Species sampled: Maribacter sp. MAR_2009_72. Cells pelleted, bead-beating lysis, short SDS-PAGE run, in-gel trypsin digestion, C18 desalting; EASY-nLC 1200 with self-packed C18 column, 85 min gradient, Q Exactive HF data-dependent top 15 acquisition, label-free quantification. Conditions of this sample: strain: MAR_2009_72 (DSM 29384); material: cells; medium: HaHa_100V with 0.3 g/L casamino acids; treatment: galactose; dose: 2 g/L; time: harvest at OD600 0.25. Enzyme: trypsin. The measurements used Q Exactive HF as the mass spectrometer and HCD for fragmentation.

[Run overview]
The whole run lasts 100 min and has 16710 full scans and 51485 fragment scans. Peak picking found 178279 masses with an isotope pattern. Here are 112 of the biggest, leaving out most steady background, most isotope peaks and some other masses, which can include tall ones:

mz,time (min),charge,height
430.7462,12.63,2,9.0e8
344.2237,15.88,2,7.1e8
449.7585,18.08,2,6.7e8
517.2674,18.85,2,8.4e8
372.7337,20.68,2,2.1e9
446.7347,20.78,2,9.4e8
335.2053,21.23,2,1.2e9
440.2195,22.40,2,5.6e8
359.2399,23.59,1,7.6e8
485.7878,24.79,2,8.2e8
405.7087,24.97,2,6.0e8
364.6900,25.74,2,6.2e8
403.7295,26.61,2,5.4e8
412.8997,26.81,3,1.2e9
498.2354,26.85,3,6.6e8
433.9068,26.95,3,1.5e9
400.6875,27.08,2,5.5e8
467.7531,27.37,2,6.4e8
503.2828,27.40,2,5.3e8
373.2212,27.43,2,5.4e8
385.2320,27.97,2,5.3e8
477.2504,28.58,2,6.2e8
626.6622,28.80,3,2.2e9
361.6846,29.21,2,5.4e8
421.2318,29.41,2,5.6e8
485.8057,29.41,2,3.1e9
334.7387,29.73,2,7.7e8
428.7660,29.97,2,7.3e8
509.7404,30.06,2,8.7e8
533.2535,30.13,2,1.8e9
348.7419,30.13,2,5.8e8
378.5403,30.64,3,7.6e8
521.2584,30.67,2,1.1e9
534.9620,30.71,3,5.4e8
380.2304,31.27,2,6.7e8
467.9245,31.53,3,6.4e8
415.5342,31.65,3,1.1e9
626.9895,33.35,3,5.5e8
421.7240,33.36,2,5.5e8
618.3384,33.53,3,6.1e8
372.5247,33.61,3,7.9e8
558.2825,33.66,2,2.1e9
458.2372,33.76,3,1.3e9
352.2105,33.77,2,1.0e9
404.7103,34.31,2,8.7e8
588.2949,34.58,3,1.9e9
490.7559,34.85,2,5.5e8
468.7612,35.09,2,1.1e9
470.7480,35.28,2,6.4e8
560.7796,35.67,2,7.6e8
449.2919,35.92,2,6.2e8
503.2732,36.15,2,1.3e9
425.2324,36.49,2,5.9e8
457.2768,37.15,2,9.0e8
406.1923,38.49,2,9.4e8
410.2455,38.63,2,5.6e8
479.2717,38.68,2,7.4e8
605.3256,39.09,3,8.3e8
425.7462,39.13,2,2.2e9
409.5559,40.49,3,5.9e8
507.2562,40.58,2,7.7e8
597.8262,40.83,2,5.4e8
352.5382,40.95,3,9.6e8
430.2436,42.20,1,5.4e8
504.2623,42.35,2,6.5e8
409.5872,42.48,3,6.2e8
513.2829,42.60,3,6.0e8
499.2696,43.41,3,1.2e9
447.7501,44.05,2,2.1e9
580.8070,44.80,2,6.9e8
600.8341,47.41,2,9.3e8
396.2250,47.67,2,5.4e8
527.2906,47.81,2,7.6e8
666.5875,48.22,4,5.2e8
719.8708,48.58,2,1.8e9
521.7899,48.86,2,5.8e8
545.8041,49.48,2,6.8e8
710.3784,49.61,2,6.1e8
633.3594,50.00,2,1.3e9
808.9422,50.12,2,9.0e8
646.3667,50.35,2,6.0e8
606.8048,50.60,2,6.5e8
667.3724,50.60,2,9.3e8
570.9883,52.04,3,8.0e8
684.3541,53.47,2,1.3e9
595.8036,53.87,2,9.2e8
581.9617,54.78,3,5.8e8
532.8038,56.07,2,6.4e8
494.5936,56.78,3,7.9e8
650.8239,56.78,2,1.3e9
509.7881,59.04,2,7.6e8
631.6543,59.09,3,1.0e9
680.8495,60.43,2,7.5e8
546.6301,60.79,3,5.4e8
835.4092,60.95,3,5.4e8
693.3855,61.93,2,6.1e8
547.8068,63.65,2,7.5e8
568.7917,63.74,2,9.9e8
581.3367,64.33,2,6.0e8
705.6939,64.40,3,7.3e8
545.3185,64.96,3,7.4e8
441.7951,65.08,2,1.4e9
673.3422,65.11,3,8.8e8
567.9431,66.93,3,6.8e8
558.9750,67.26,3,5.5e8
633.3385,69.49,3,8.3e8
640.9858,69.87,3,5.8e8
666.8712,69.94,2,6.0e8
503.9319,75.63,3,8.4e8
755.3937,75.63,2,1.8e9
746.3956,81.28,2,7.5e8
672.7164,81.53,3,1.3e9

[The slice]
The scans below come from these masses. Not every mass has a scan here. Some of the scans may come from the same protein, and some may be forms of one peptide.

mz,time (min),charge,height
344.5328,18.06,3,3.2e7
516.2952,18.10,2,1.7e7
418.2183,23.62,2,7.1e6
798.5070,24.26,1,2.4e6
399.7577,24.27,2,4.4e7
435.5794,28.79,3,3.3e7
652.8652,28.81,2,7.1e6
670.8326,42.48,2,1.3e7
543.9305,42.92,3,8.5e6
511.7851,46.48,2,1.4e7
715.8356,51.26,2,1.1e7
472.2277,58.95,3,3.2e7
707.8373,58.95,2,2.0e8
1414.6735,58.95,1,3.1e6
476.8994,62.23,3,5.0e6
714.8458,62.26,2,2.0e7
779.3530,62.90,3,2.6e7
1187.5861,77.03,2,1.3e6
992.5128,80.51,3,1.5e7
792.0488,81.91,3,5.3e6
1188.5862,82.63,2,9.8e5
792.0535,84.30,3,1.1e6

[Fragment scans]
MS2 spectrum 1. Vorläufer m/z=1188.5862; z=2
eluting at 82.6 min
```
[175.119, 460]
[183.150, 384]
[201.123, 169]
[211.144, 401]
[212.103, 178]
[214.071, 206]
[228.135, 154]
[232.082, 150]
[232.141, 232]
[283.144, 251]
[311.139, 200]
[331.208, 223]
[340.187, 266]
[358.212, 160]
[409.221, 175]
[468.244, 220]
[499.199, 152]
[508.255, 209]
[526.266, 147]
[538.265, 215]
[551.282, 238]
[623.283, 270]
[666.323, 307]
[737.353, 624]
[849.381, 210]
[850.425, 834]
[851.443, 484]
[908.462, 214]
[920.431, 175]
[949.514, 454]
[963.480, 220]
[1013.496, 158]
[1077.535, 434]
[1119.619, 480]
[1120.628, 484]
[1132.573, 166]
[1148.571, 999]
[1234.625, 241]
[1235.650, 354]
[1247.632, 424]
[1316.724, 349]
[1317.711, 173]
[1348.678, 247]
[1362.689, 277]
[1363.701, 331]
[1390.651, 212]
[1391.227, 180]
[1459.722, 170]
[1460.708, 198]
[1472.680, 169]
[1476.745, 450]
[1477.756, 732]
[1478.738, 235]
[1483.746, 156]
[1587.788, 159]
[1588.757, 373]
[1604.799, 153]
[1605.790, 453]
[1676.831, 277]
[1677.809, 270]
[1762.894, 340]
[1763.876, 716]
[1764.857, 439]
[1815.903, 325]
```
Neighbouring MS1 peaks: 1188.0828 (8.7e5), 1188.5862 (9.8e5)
Peptide candidates: {"FYMGISAQNQDGIVLAQEFSR via the M+2 peak": 0.75, "FYMGISAQ[+0.9840]NQDGIVLAQEFSR via the M+1 peak": 0.20}
The 1 Da shift has two readings: isotope or deamidation.
Peak labels under the best match: 175.119: y1+, 283.144: a2+, 311.139: b2+, 409.221: y3+, 499.199: b4+, 538.265: y4+, 666.323: y5+, 737.353: y6+, 850.425: y7+, 949.514: y8+, 1119.619: y10+, 1120.628: y10+ 13C, 1234.625: y11+, 1362.689: y12+, 1363.701: y12+ 13C, 1459.722: y13-NH3+, 1476.745: y13+, 1477.756: y13+ 13C, 1587.788: y14-NH3+, 1604.799: y14+, 1605.790: y14+ 13C, 1762.894: y16+

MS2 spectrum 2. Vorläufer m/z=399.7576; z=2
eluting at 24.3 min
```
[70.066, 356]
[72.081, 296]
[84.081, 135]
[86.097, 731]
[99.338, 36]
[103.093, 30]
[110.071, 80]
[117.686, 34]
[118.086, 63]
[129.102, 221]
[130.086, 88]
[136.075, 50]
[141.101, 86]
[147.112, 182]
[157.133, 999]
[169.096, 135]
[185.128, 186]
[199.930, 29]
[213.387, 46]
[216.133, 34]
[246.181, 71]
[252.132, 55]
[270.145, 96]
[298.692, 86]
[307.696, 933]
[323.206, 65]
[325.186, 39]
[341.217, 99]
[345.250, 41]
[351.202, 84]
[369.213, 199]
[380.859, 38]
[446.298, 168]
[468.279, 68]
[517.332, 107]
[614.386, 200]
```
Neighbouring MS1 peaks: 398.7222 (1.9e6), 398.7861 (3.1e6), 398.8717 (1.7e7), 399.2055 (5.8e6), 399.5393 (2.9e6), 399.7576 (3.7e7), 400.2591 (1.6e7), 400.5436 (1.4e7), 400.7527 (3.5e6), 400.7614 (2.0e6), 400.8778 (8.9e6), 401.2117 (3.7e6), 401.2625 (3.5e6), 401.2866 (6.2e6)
Peptide candidates: {"AIPATVVK": 0.99}
Peak labels: 70.066: imm(P), 72.081: imm(V), 84.081: imm(K-NH3), 86.097: imm(L/I), 129.102: y1-H2O+, 130.086: y1-NH3+, 141.101: int. PA-CO, 147.112: y1+, 157.133: a2+, 169.096: int. PA, 185.128: b2+, 246.181: y2+, 252.132: int. PAT-H2O, 270.145: int. PAT, 298.692: y6-H2O++, 307.696: y6++, 345.250: y3+, 369.213: int. PATV, 446.298: y4+, 468.279: int. PATVV, 517.332: y5+, 614.386: y6+

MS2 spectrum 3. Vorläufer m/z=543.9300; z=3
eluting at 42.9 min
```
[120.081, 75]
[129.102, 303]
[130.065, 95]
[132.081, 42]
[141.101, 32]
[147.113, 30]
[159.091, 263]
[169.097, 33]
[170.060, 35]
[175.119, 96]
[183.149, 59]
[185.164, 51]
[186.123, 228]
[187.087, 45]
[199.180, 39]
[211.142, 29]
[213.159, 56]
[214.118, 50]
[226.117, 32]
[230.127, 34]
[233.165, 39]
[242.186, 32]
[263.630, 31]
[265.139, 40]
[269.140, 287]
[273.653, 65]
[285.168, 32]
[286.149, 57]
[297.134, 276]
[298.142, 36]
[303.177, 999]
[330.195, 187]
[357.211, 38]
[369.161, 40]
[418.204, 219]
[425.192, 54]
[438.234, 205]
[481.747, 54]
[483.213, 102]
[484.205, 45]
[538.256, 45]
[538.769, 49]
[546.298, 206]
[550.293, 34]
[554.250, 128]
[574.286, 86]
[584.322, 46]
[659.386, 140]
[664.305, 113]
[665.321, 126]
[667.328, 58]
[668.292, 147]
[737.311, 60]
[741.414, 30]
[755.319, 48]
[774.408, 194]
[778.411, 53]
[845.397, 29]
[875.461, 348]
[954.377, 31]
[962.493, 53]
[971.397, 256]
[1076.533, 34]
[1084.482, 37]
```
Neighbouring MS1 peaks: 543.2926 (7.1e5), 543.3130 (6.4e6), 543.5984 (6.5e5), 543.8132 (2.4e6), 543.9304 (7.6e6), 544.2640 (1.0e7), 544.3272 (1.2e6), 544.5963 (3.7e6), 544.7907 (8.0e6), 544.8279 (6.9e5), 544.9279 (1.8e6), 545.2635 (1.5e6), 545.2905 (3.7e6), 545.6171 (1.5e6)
Peptide candidates: {"QGKYDIGISNESYR": 0.85}
From: Deoxyuridine 5'-triphosphate nucleotidohydrolase (SAMN05192545_3329, A0ABY0UWS9, Maribacter dokdonensis)
Peak labels: 175.119: y1+, 369.161: y6-H2O++, 438.234: b8++, 481.747: b9++, 538.256: p-NH3+++, 538.769: b10++, 554.250: y4+, 668.292: y5+, 737.311: y6-H2O+, 755.319: y6+, 875.461: b8+, 962.493: b9+, 1076.533: b10+

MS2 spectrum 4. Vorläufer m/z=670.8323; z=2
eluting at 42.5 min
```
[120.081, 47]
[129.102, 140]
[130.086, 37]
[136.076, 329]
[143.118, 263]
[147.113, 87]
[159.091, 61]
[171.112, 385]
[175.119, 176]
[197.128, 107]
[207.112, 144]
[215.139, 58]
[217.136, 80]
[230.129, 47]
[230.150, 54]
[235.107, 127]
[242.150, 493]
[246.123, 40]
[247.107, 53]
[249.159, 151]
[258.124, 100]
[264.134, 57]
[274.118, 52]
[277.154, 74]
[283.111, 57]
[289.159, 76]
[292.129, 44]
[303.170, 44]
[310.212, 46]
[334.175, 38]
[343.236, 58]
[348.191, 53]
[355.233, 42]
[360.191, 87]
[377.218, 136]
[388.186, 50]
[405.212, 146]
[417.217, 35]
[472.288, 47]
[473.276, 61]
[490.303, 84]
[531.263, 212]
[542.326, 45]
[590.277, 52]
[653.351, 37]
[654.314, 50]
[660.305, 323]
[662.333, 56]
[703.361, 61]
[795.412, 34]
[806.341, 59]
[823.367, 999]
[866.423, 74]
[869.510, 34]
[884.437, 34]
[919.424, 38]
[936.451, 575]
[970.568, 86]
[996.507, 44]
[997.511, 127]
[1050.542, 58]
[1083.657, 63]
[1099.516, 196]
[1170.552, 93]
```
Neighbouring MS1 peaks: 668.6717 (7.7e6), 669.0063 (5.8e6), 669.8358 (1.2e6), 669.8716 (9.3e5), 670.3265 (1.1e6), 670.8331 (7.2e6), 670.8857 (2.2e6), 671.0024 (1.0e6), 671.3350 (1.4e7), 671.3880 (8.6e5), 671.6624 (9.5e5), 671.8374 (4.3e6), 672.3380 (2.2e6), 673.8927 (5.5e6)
Peptide candidates: {"GLAYLYENQNR": 0.99}
Peak labels: 136.076: imm(Y), 143.118: a2+, 171.112: b2+, 175.119: y1+, 207.112: int. AY-CO, 235.107: int. AY, 242.150: b3+, 249.159: int. YL-CO, 277.154: int. YL, 289.159: y2+, 348.191: int. LAY, 377.218: a4+, 405.212: b4+, 417.217: y3+, 531.263: y4+, 660.305: y5+, 806.341: y6-NH3+, 823.367: y6+, 919.424: y7-NH3+, 936.451: y7+, 1099.516: y8+, 1170.552: y9+

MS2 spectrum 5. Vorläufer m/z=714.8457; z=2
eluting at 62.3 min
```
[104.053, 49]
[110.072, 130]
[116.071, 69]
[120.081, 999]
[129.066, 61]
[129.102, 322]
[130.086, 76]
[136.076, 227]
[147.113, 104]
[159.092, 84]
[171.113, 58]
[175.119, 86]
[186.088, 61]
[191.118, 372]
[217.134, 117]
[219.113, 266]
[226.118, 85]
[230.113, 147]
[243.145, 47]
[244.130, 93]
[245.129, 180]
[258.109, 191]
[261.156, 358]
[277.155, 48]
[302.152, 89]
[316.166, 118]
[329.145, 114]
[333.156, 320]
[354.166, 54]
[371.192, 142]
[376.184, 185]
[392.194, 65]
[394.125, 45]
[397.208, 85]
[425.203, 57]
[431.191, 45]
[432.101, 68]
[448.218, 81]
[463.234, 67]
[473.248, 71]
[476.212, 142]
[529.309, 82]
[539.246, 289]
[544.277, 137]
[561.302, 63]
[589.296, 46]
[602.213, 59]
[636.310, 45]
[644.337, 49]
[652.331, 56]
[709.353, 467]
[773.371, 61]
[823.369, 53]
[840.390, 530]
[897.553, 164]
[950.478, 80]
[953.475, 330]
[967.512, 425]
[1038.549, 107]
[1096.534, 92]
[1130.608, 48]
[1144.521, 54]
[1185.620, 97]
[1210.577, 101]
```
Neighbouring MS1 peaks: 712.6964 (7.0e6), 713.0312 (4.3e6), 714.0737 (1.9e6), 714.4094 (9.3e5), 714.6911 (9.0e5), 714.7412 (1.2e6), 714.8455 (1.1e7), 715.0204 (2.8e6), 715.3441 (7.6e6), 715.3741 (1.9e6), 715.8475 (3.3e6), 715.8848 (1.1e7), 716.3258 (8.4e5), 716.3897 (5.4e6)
Peptide candidates: {"FANE[+14.0157]LMGLYDNK": 0.90}
Peak labels: 104.053: imm(M), 120.081: imm(F), 129.102: y1-H2O+, 130.086: y1-NH3+, 136.076: imm(Y), 147.113: y1+, 171.113: int. GL, 186.088: int. AN, 191.118: a2+, 219.113: b2+, 230.113: int. NE[+14.0157]-CO, 243.145: y2-H2O+, 244.130: y2-NH3+, 258.109: int. NE[+14.0157], 261.156: y2+, 277.155: int. LY, 302.152: int. LMG, 329.145: int. ANE[+14.0157], 333.156: b3+, 371.192: int. NE[+14.0157]L, 376.184: y3+, 448.218: a4+, 476.212: b4+, 539.246: y4+, 561.302: a5+, 589.296: b5+, 652.331: y5+, 709.353: y6+, 823.369: y7-NH3+, 840.390: y7+, 953.475: y8+, 1096.534: y9+, 1210.577: y10+

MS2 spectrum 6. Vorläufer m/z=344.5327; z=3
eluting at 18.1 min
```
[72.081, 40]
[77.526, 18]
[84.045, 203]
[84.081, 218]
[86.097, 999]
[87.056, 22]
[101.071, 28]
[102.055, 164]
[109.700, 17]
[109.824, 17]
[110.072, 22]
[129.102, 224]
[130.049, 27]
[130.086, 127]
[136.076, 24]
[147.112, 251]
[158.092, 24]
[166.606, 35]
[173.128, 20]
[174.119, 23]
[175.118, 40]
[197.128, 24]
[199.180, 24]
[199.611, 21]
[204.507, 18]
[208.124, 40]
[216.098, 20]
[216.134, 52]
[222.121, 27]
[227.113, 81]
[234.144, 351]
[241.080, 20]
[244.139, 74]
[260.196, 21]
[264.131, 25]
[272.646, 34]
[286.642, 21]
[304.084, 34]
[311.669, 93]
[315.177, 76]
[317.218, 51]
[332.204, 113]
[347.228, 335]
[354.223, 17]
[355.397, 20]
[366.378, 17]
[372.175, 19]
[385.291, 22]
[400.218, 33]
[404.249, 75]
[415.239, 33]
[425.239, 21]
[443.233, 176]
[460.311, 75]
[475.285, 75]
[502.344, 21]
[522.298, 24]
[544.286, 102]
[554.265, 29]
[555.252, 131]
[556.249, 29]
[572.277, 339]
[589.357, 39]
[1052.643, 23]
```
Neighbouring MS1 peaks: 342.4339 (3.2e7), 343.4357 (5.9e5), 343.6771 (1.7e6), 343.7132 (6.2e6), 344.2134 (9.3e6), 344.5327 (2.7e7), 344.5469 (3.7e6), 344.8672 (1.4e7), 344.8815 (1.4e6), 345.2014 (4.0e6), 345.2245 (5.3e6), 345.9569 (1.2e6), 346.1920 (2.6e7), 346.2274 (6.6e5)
Peptide candidates: {"SRAQEILSK": 0.99}
Peak labels: 84.045: imm(E-H2O), 84.081: imm(K-NH3), 86.097: imm(L/I), 101.071: imm(Q), 102.055: imm(E), 129.102: y1-H2O+, 130.086: y1-NH3+, 147.112: y1+, 158.092: b3++, 174.119: y3++, 216.134: y2-H2O+, 222.121: b4++, 227.113: b2-NH3+, 234.144: y2+, 244.139: b2+, 286.642: b5++, 315.177: b3+, 347.228: y3+, 415.239: a4+, 443.233: b4+, 460.311: y4+, 544.286: a5+, 554.265: b5-H2O+, 555.252: b5-NH3+, 572.277: b5+, 589.357: y5+

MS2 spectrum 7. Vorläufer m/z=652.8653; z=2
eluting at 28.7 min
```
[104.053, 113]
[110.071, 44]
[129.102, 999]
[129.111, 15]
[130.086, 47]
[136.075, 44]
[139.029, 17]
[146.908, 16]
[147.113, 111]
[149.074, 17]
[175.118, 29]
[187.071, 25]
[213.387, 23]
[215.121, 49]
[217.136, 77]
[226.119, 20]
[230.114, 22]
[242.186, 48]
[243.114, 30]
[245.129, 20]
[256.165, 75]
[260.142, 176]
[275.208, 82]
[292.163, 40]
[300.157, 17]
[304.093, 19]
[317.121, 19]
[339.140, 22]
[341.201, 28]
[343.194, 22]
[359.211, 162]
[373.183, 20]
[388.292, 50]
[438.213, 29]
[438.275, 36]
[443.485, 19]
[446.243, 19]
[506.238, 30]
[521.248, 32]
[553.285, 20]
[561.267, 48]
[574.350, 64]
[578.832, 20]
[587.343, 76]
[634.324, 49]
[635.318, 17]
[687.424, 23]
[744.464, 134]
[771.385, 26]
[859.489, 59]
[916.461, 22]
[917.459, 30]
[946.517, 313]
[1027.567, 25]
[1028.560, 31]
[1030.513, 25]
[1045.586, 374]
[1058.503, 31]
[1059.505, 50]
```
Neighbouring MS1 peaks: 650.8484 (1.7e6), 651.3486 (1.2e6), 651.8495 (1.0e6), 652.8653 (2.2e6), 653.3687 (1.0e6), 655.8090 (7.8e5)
Peptide candidates: {"MKVSDGIGELKK": 0.99}
Peak labels: 104.053: imm(M), 129.102: y1-H2O+, 130.086: y1-NH3+, 147.113: y1+, 187.071: int. GE, 242.186: int. LK, 243.114: b2-NH3+, 260.142: b2+, 275.208: y2+, 300.157: int. IGE, 341.201: b3-H2O+, 359.211: b3+, 388.292: y3+, 446.243: b4+, 561.267: b5+, 574.350: y5+, 578.832: y11-NH3++, 587.343: y11++, 744.464: y7+, 859.489: y8+, 946.517: y9+, 1027.567: y10-H2O+, 1028.560: y10-NH3+, 1030.513: b10+, 1045.586: y10+

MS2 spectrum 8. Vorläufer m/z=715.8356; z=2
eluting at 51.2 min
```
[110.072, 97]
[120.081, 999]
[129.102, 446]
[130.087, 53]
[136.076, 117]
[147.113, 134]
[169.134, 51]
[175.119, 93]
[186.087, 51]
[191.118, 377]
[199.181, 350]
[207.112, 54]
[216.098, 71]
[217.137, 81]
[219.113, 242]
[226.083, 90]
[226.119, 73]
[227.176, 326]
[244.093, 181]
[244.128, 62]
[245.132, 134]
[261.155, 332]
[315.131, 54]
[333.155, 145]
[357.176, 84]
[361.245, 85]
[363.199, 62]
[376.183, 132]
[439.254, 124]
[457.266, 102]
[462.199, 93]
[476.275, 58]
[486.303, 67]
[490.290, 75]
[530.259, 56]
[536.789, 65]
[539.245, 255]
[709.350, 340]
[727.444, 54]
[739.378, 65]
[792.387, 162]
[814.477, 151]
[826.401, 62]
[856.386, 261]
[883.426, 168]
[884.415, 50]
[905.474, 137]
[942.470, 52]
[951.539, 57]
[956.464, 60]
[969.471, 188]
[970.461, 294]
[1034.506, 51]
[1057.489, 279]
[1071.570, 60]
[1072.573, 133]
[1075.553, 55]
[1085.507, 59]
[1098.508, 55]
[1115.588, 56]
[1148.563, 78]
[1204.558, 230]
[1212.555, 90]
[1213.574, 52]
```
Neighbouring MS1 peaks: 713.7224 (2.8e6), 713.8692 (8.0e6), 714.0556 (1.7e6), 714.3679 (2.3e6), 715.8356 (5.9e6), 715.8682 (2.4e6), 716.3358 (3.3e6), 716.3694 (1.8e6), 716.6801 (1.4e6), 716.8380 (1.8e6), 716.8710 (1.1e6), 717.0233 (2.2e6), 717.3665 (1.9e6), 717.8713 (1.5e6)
Against scan 5, the neutral mass is about 1.98 Da heavier. Recurring here: that scan's b2+, b3+, y1+, y2+, y3+, y4+ and y6+. Shifted by that mass: that scan's y9+ to 1098.508, y10+ to 1212.555.
Peptide candidates: {"FANELM[+15.9949]GLYDNK": 0.99}
Peak labels: 120.081: imm(F), 129.102: y1-H2O+, 130.087: y1-NH3+, 136.076: imm(Y), 147.113: y1+, 186.087: int. AN, 191.118: a2+, 216.098: int. NE-CO, 219.113: b2+, 226.083: int. NE-H2O, 244.093: int. NE, 244.128: y2-NH3+, 261.155: y2+, 315.131: int. ANE, 333.155: b3+, 357.176: int. NEL, 376.183: y3+, 462.199: b4+, 539.245: y4+, 709.350: y6+, 792.387: y7-CH4SO+, 856.386: y7+, 905.474: y8-CH4SO+, 969.471: y8+, 1098.508: y9+, 1148.563: y10-CH4SO+, 1212.555: y10+
Probably co-isolated: LLFSSGSYNVTSR (2+), giving 175.119: y1+, 227.176: b2+, 363.199: y3+, 739.378: y6+, 826.401: y7+, 883.426: y8+, 970.461: y9+, 1057.489: y10+, 1204.558: y11+

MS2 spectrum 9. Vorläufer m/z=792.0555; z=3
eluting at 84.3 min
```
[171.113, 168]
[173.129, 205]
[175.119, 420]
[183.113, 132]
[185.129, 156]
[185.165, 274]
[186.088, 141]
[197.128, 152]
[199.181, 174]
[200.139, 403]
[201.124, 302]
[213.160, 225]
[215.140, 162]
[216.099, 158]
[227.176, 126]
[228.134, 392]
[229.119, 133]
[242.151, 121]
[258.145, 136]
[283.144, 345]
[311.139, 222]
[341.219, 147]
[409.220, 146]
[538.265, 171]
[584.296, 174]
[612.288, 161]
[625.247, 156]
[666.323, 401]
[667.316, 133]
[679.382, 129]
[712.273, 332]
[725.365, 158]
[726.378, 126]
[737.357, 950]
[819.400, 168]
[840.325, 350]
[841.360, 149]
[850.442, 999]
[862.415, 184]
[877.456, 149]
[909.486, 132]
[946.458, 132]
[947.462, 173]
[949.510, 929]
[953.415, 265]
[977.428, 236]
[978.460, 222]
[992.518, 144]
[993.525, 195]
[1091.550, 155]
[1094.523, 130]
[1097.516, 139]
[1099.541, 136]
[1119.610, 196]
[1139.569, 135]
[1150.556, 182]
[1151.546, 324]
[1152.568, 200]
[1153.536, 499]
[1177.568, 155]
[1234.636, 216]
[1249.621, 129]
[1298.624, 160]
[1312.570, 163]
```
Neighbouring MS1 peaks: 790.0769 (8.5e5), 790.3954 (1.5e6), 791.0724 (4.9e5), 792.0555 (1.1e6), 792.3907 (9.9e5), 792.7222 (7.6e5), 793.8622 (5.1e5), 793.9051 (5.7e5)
Peptide candidates: {"FYMGISAQNQDGIVLAQEFSR": 0.99}
Peak labels: 175.119: y1+, 258.145: int. GIS, 283.144: a2+, 311.139: b2+, 409.220: y3+, 538.265: y4+, 612.288: b5+, 666.323: y5+, 737.357: y6+, 850.442: y7+, 949.510: y8+, 1119.610: y10+, 1234.636: y11+, 1312.570: b12+

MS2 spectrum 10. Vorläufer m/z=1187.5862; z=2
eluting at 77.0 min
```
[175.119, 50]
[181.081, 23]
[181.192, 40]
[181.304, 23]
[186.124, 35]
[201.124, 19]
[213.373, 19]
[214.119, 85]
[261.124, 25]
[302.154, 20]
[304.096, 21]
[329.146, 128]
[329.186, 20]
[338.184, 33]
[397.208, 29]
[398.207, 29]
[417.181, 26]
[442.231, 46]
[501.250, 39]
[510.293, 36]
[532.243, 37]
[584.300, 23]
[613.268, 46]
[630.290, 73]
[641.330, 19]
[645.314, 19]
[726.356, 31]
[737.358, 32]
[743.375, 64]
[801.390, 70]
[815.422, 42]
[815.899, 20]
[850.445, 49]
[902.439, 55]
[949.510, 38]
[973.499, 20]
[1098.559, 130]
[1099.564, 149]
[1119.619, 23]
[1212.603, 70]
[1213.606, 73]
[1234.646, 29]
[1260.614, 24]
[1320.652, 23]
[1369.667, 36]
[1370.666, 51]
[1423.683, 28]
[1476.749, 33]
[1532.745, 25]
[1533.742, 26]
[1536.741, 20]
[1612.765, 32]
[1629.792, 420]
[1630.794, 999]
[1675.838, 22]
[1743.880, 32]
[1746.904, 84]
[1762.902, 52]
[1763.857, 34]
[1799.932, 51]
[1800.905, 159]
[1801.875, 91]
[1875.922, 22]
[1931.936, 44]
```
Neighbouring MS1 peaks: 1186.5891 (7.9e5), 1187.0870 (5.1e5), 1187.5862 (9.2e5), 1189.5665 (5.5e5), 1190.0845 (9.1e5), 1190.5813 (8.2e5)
The same neutral mass as scan 9, in a different charge state, but 7 min earlier. The peaks in common include scan 9's y1+, y6+, y7+, y8+, y10+ and y11+.
Peptide candidates: {"FYMGISAQNQDGIVLAQEFSR": 0.90}
Peak labels: 175.119: y1+, 737.358: y6+, 850.445: y7+, 949.510: y8+, 1119.619: y10+, 1234.646: y11+, 1476.749: y13+, 1675.838: y15+

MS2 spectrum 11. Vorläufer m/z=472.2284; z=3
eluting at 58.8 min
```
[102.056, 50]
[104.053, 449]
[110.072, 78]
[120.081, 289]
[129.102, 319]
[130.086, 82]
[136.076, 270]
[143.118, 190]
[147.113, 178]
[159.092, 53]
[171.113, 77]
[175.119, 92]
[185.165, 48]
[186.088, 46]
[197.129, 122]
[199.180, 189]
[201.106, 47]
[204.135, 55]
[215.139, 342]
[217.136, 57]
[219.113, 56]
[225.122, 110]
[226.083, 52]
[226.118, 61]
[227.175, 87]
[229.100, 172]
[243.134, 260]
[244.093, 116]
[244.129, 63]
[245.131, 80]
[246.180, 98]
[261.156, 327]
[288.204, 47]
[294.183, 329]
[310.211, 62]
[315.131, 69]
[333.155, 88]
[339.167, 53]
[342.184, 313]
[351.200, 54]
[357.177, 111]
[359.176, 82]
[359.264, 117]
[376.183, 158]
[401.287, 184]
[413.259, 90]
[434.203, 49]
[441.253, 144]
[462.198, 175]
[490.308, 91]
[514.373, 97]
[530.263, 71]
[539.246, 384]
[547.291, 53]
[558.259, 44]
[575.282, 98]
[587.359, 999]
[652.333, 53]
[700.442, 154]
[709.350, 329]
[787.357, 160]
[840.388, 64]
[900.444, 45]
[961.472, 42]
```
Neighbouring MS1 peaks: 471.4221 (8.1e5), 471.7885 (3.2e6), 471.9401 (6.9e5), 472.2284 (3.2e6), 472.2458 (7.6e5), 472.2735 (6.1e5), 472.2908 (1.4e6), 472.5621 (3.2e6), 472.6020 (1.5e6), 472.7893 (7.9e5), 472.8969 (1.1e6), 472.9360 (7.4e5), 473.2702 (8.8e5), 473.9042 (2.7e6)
Against scan 5, this peptide measures about 14.01 Da lighter. Shared peaks include scan 5's b3+, y1+, y2+, y3+, y4+, y5+, y6+ and y7+. Moved by the same mass: that scan's b4+ to 462.198, b5+ to 575.282.
Peptide candidates: {"FANELMGLYDNK": 0.99}
Peak labels: 102.056: imm(E), 104.053: imm(M), 120.081: imm(F), 129.102: y1-H2O+, 130.086: y1-NH3+, 136.076: imm(Y), 147.113: y1+, 219.113: b2+, 244.129: y2-NH3+, 261.156: y2+, 315.131: int. ANE, 333.155: b3+, 339.167: int. NEL-H2O, 357.177: int. NEL, 376.183: y3+, 434.203: a4+, 462.198: b4+, 539.246: y4+, 547.291: a5+, 558.259: b5-NH3+, 575.282: b5+, 652.333: y5+, 709.350: y6+, 840.388: y7+
Probably co-isolated: ELIPMLVK (2+), giving 243.134: b2+, 246.180: y2+, 359.264: y3+, 490.308: y4+, 587.359: y5+, 700.442: y6+

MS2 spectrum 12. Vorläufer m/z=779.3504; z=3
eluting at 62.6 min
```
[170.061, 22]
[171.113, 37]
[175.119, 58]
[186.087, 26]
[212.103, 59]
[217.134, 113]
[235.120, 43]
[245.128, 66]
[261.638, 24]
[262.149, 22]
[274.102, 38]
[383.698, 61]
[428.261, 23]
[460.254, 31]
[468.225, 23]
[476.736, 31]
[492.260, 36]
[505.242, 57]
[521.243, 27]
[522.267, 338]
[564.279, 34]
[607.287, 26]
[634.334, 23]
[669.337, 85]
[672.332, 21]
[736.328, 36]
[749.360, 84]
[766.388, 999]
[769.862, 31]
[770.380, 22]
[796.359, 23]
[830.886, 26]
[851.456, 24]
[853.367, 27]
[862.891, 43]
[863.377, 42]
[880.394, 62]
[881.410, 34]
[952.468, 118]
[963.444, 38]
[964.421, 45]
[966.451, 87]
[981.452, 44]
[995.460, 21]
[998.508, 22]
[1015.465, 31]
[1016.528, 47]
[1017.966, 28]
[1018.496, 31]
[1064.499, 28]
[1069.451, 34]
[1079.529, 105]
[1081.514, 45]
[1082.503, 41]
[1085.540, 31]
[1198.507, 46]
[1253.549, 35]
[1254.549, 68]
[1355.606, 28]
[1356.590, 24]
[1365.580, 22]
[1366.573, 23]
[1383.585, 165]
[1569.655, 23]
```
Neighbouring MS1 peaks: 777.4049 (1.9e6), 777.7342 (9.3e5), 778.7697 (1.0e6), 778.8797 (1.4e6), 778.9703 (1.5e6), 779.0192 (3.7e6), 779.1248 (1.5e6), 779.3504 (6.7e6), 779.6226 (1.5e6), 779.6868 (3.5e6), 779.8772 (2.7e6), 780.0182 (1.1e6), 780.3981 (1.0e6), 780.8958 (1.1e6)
Peptide candidates: {"NAPHTLDMTTGDEWPFPYSR via the M+1 peak": 0.99}
Peak labels: 175.119: y1+, 186.087: b2+, 235.120: int. PH, 245.128: y2-NH3+, 261.638: y4++, 262.149: y2+, 274.102: int. TGD, 383.698: y6++, 468.225: y7-NH3++, 476.736: y7++, 505.242: y4-NH3+, 521.243: b5+, 522.267: y4+, 564.279: int. PHTLD, 634.334: b6+, 669.337: y5+, 749.360: b7+, 766.388: y6+, 863.377: b8-NH3+, 880.394: b8+, 952.468: y7+, 963.444: b9-H2O+, 964.421: b9-NH3+, 981.452: b9+, 1017.966: y17-H2O++, 1064.499: b10-H2O+, 1081.514: y8+, 1082.503: b10+, 1253.549: y10+, 1254.549: b12+, 1365.580: b13-H2O+, 1366.573: b13-NH3+, 1383.585: b13+, 1569.655: b14+

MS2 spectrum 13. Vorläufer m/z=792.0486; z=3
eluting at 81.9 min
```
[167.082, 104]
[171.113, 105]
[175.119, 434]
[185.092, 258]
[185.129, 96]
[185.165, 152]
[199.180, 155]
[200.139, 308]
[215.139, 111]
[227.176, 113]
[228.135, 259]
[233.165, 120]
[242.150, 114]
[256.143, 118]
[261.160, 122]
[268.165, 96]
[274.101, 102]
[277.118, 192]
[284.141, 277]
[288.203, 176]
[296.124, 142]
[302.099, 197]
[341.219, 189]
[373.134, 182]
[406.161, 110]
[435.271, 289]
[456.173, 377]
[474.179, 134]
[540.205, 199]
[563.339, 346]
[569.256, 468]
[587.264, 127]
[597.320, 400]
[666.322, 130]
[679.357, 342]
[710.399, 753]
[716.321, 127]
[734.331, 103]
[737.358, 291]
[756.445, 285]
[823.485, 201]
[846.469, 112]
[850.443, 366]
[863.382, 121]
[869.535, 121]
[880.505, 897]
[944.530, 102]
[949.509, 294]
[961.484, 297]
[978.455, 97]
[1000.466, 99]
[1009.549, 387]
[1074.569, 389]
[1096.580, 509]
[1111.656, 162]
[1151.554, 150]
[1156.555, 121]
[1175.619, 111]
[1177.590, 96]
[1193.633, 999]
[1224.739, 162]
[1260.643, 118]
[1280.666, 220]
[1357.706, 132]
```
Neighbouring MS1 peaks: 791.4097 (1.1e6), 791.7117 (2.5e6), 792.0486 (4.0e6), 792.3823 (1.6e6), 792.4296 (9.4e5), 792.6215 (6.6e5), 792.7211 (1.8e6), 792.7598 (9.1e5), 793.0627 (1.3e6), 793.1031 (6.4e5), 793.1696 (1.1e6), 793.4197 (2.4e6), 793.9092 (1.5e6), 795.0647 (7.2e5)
The same precursor as scan 9, but 2 min earlier. Shared peaks include that scan's y1+, y5+, y6+, y7+ and y8+.
Peptide candidates: {"FYMGISAQNQDGIVLAQEFSR": 0.90}
Peak labels: 175.119: y1+, 666.322: y5+, 737.358: y6+, 850.443: y7+, 949.509: y8+

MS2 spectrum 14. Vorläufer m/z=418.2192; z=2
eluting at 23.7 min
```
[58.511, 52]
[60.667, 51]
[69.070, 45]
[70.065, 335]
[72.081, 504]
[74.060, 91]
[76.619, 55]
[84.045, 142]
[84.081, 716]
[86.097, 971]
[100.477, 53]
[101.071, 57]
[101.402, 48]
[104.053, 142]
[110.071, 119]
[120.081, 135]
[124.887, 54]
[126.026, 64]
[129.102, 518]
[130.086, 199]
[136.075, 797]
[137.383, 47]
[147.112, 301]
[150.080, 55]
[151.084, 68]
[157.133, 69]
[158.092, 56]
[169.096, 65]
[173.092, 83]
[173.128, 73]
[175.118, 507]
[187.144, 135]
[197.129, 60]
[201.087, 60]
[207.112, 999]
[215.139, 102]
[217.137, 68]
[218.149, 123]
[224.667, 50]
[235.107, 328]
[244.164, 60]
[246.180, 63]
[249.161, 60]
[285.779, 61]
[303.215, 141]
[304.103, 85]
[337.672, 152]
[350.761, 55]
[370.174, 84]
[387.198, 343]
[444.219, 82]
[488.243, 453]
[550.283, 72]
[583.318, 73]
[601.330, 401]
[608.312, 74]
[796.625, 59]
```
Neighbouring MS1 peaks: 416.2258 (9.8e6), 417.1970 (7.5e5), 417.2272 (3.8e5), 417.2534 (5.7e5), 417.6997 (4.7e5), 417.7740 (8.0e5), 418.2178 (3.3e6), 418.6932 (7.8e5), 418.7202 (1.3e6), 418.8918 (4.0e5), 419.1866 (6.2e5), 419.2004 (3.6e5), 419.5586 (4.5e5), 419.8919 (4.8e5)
Peptide candidates: {"AYITPDR": 0.55}
From: Deoxyuridine 5'-triphosphate nucleotidohydrolase (SAMN05192545_3329, A0ABY0UWS9, Maribacter dokdonensis), if the peptide is right
Peak labels: 70.065: imm(P), 74.060: imm(T), 86.097: imm(L/I), 136.075: imm(Y), 158.092: y1-NH3+, 175.118: y1+, 187.144: int. IT-CO, 197.129: int. IT-H2O, 207.112: a2+, 215.139: int. IT, 235.107: b2+, 370.174: y3-NH3+, 387.198: y3+, 488.243: y4+, 583.318: y5-H2O+, 601.330: y5+

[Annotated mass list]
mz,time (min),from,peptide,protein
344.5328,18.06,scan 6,SRAQEILSK,-
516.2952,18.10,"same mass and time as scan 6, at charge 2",SRAQEILSK,-
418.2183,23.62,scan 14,AYITPDR (uncertain),"Deoxyuridine 5'-triphosphate nucleotidohydrolase (A0ABY0UWS9), if the peptide is right"
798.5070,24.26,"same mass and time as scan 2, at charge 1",AIPATVVK,-
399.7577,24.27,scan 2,AIPATVVK,-
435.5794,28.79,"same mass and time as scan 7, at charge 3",MKVSDGIGELKK,-
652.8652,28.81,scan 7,MKVSDGIGELKK,-
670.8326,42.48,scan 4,GLAYLYENQNR,-
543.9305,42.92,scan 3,QGKYDIGISNESYR,Deoxyuridine 5'-triphosphate nucleotidohydrolase (A0ABY0UWS9)
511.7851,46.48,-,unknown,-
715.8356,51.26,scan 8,FANELM[+15.9949]GLYDNK,-
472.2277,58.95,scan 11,FANELMGLYDNK,-
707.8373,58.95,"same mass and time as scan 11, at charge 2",FANELMGLYDNK,-
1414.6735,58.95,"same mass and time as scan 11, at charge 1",FANELMGLYDNK,-
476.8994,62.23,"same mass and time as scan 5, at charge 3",FANE[+14.0157]LMGLYDNK,-
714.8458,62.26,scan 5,FANE[+14.0157]LMGLYDNK,-
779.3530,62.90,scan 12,NAPHTLDMTTGDEWPFPYSR via the M+1 peak,-
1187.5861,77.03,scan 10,FYMGISAQNQDGIVLAQEFSR,-
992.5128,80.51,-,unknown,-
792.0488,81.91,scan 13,FYMGISAQNQDGIVLAQEFSR,-
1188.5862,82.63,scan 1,FYMGISAQNQDGIVLAQEFSR via the M+2 peak (uncertain),-
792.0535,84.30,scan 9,FYMGISAQNQDGIVLAQEFSR,-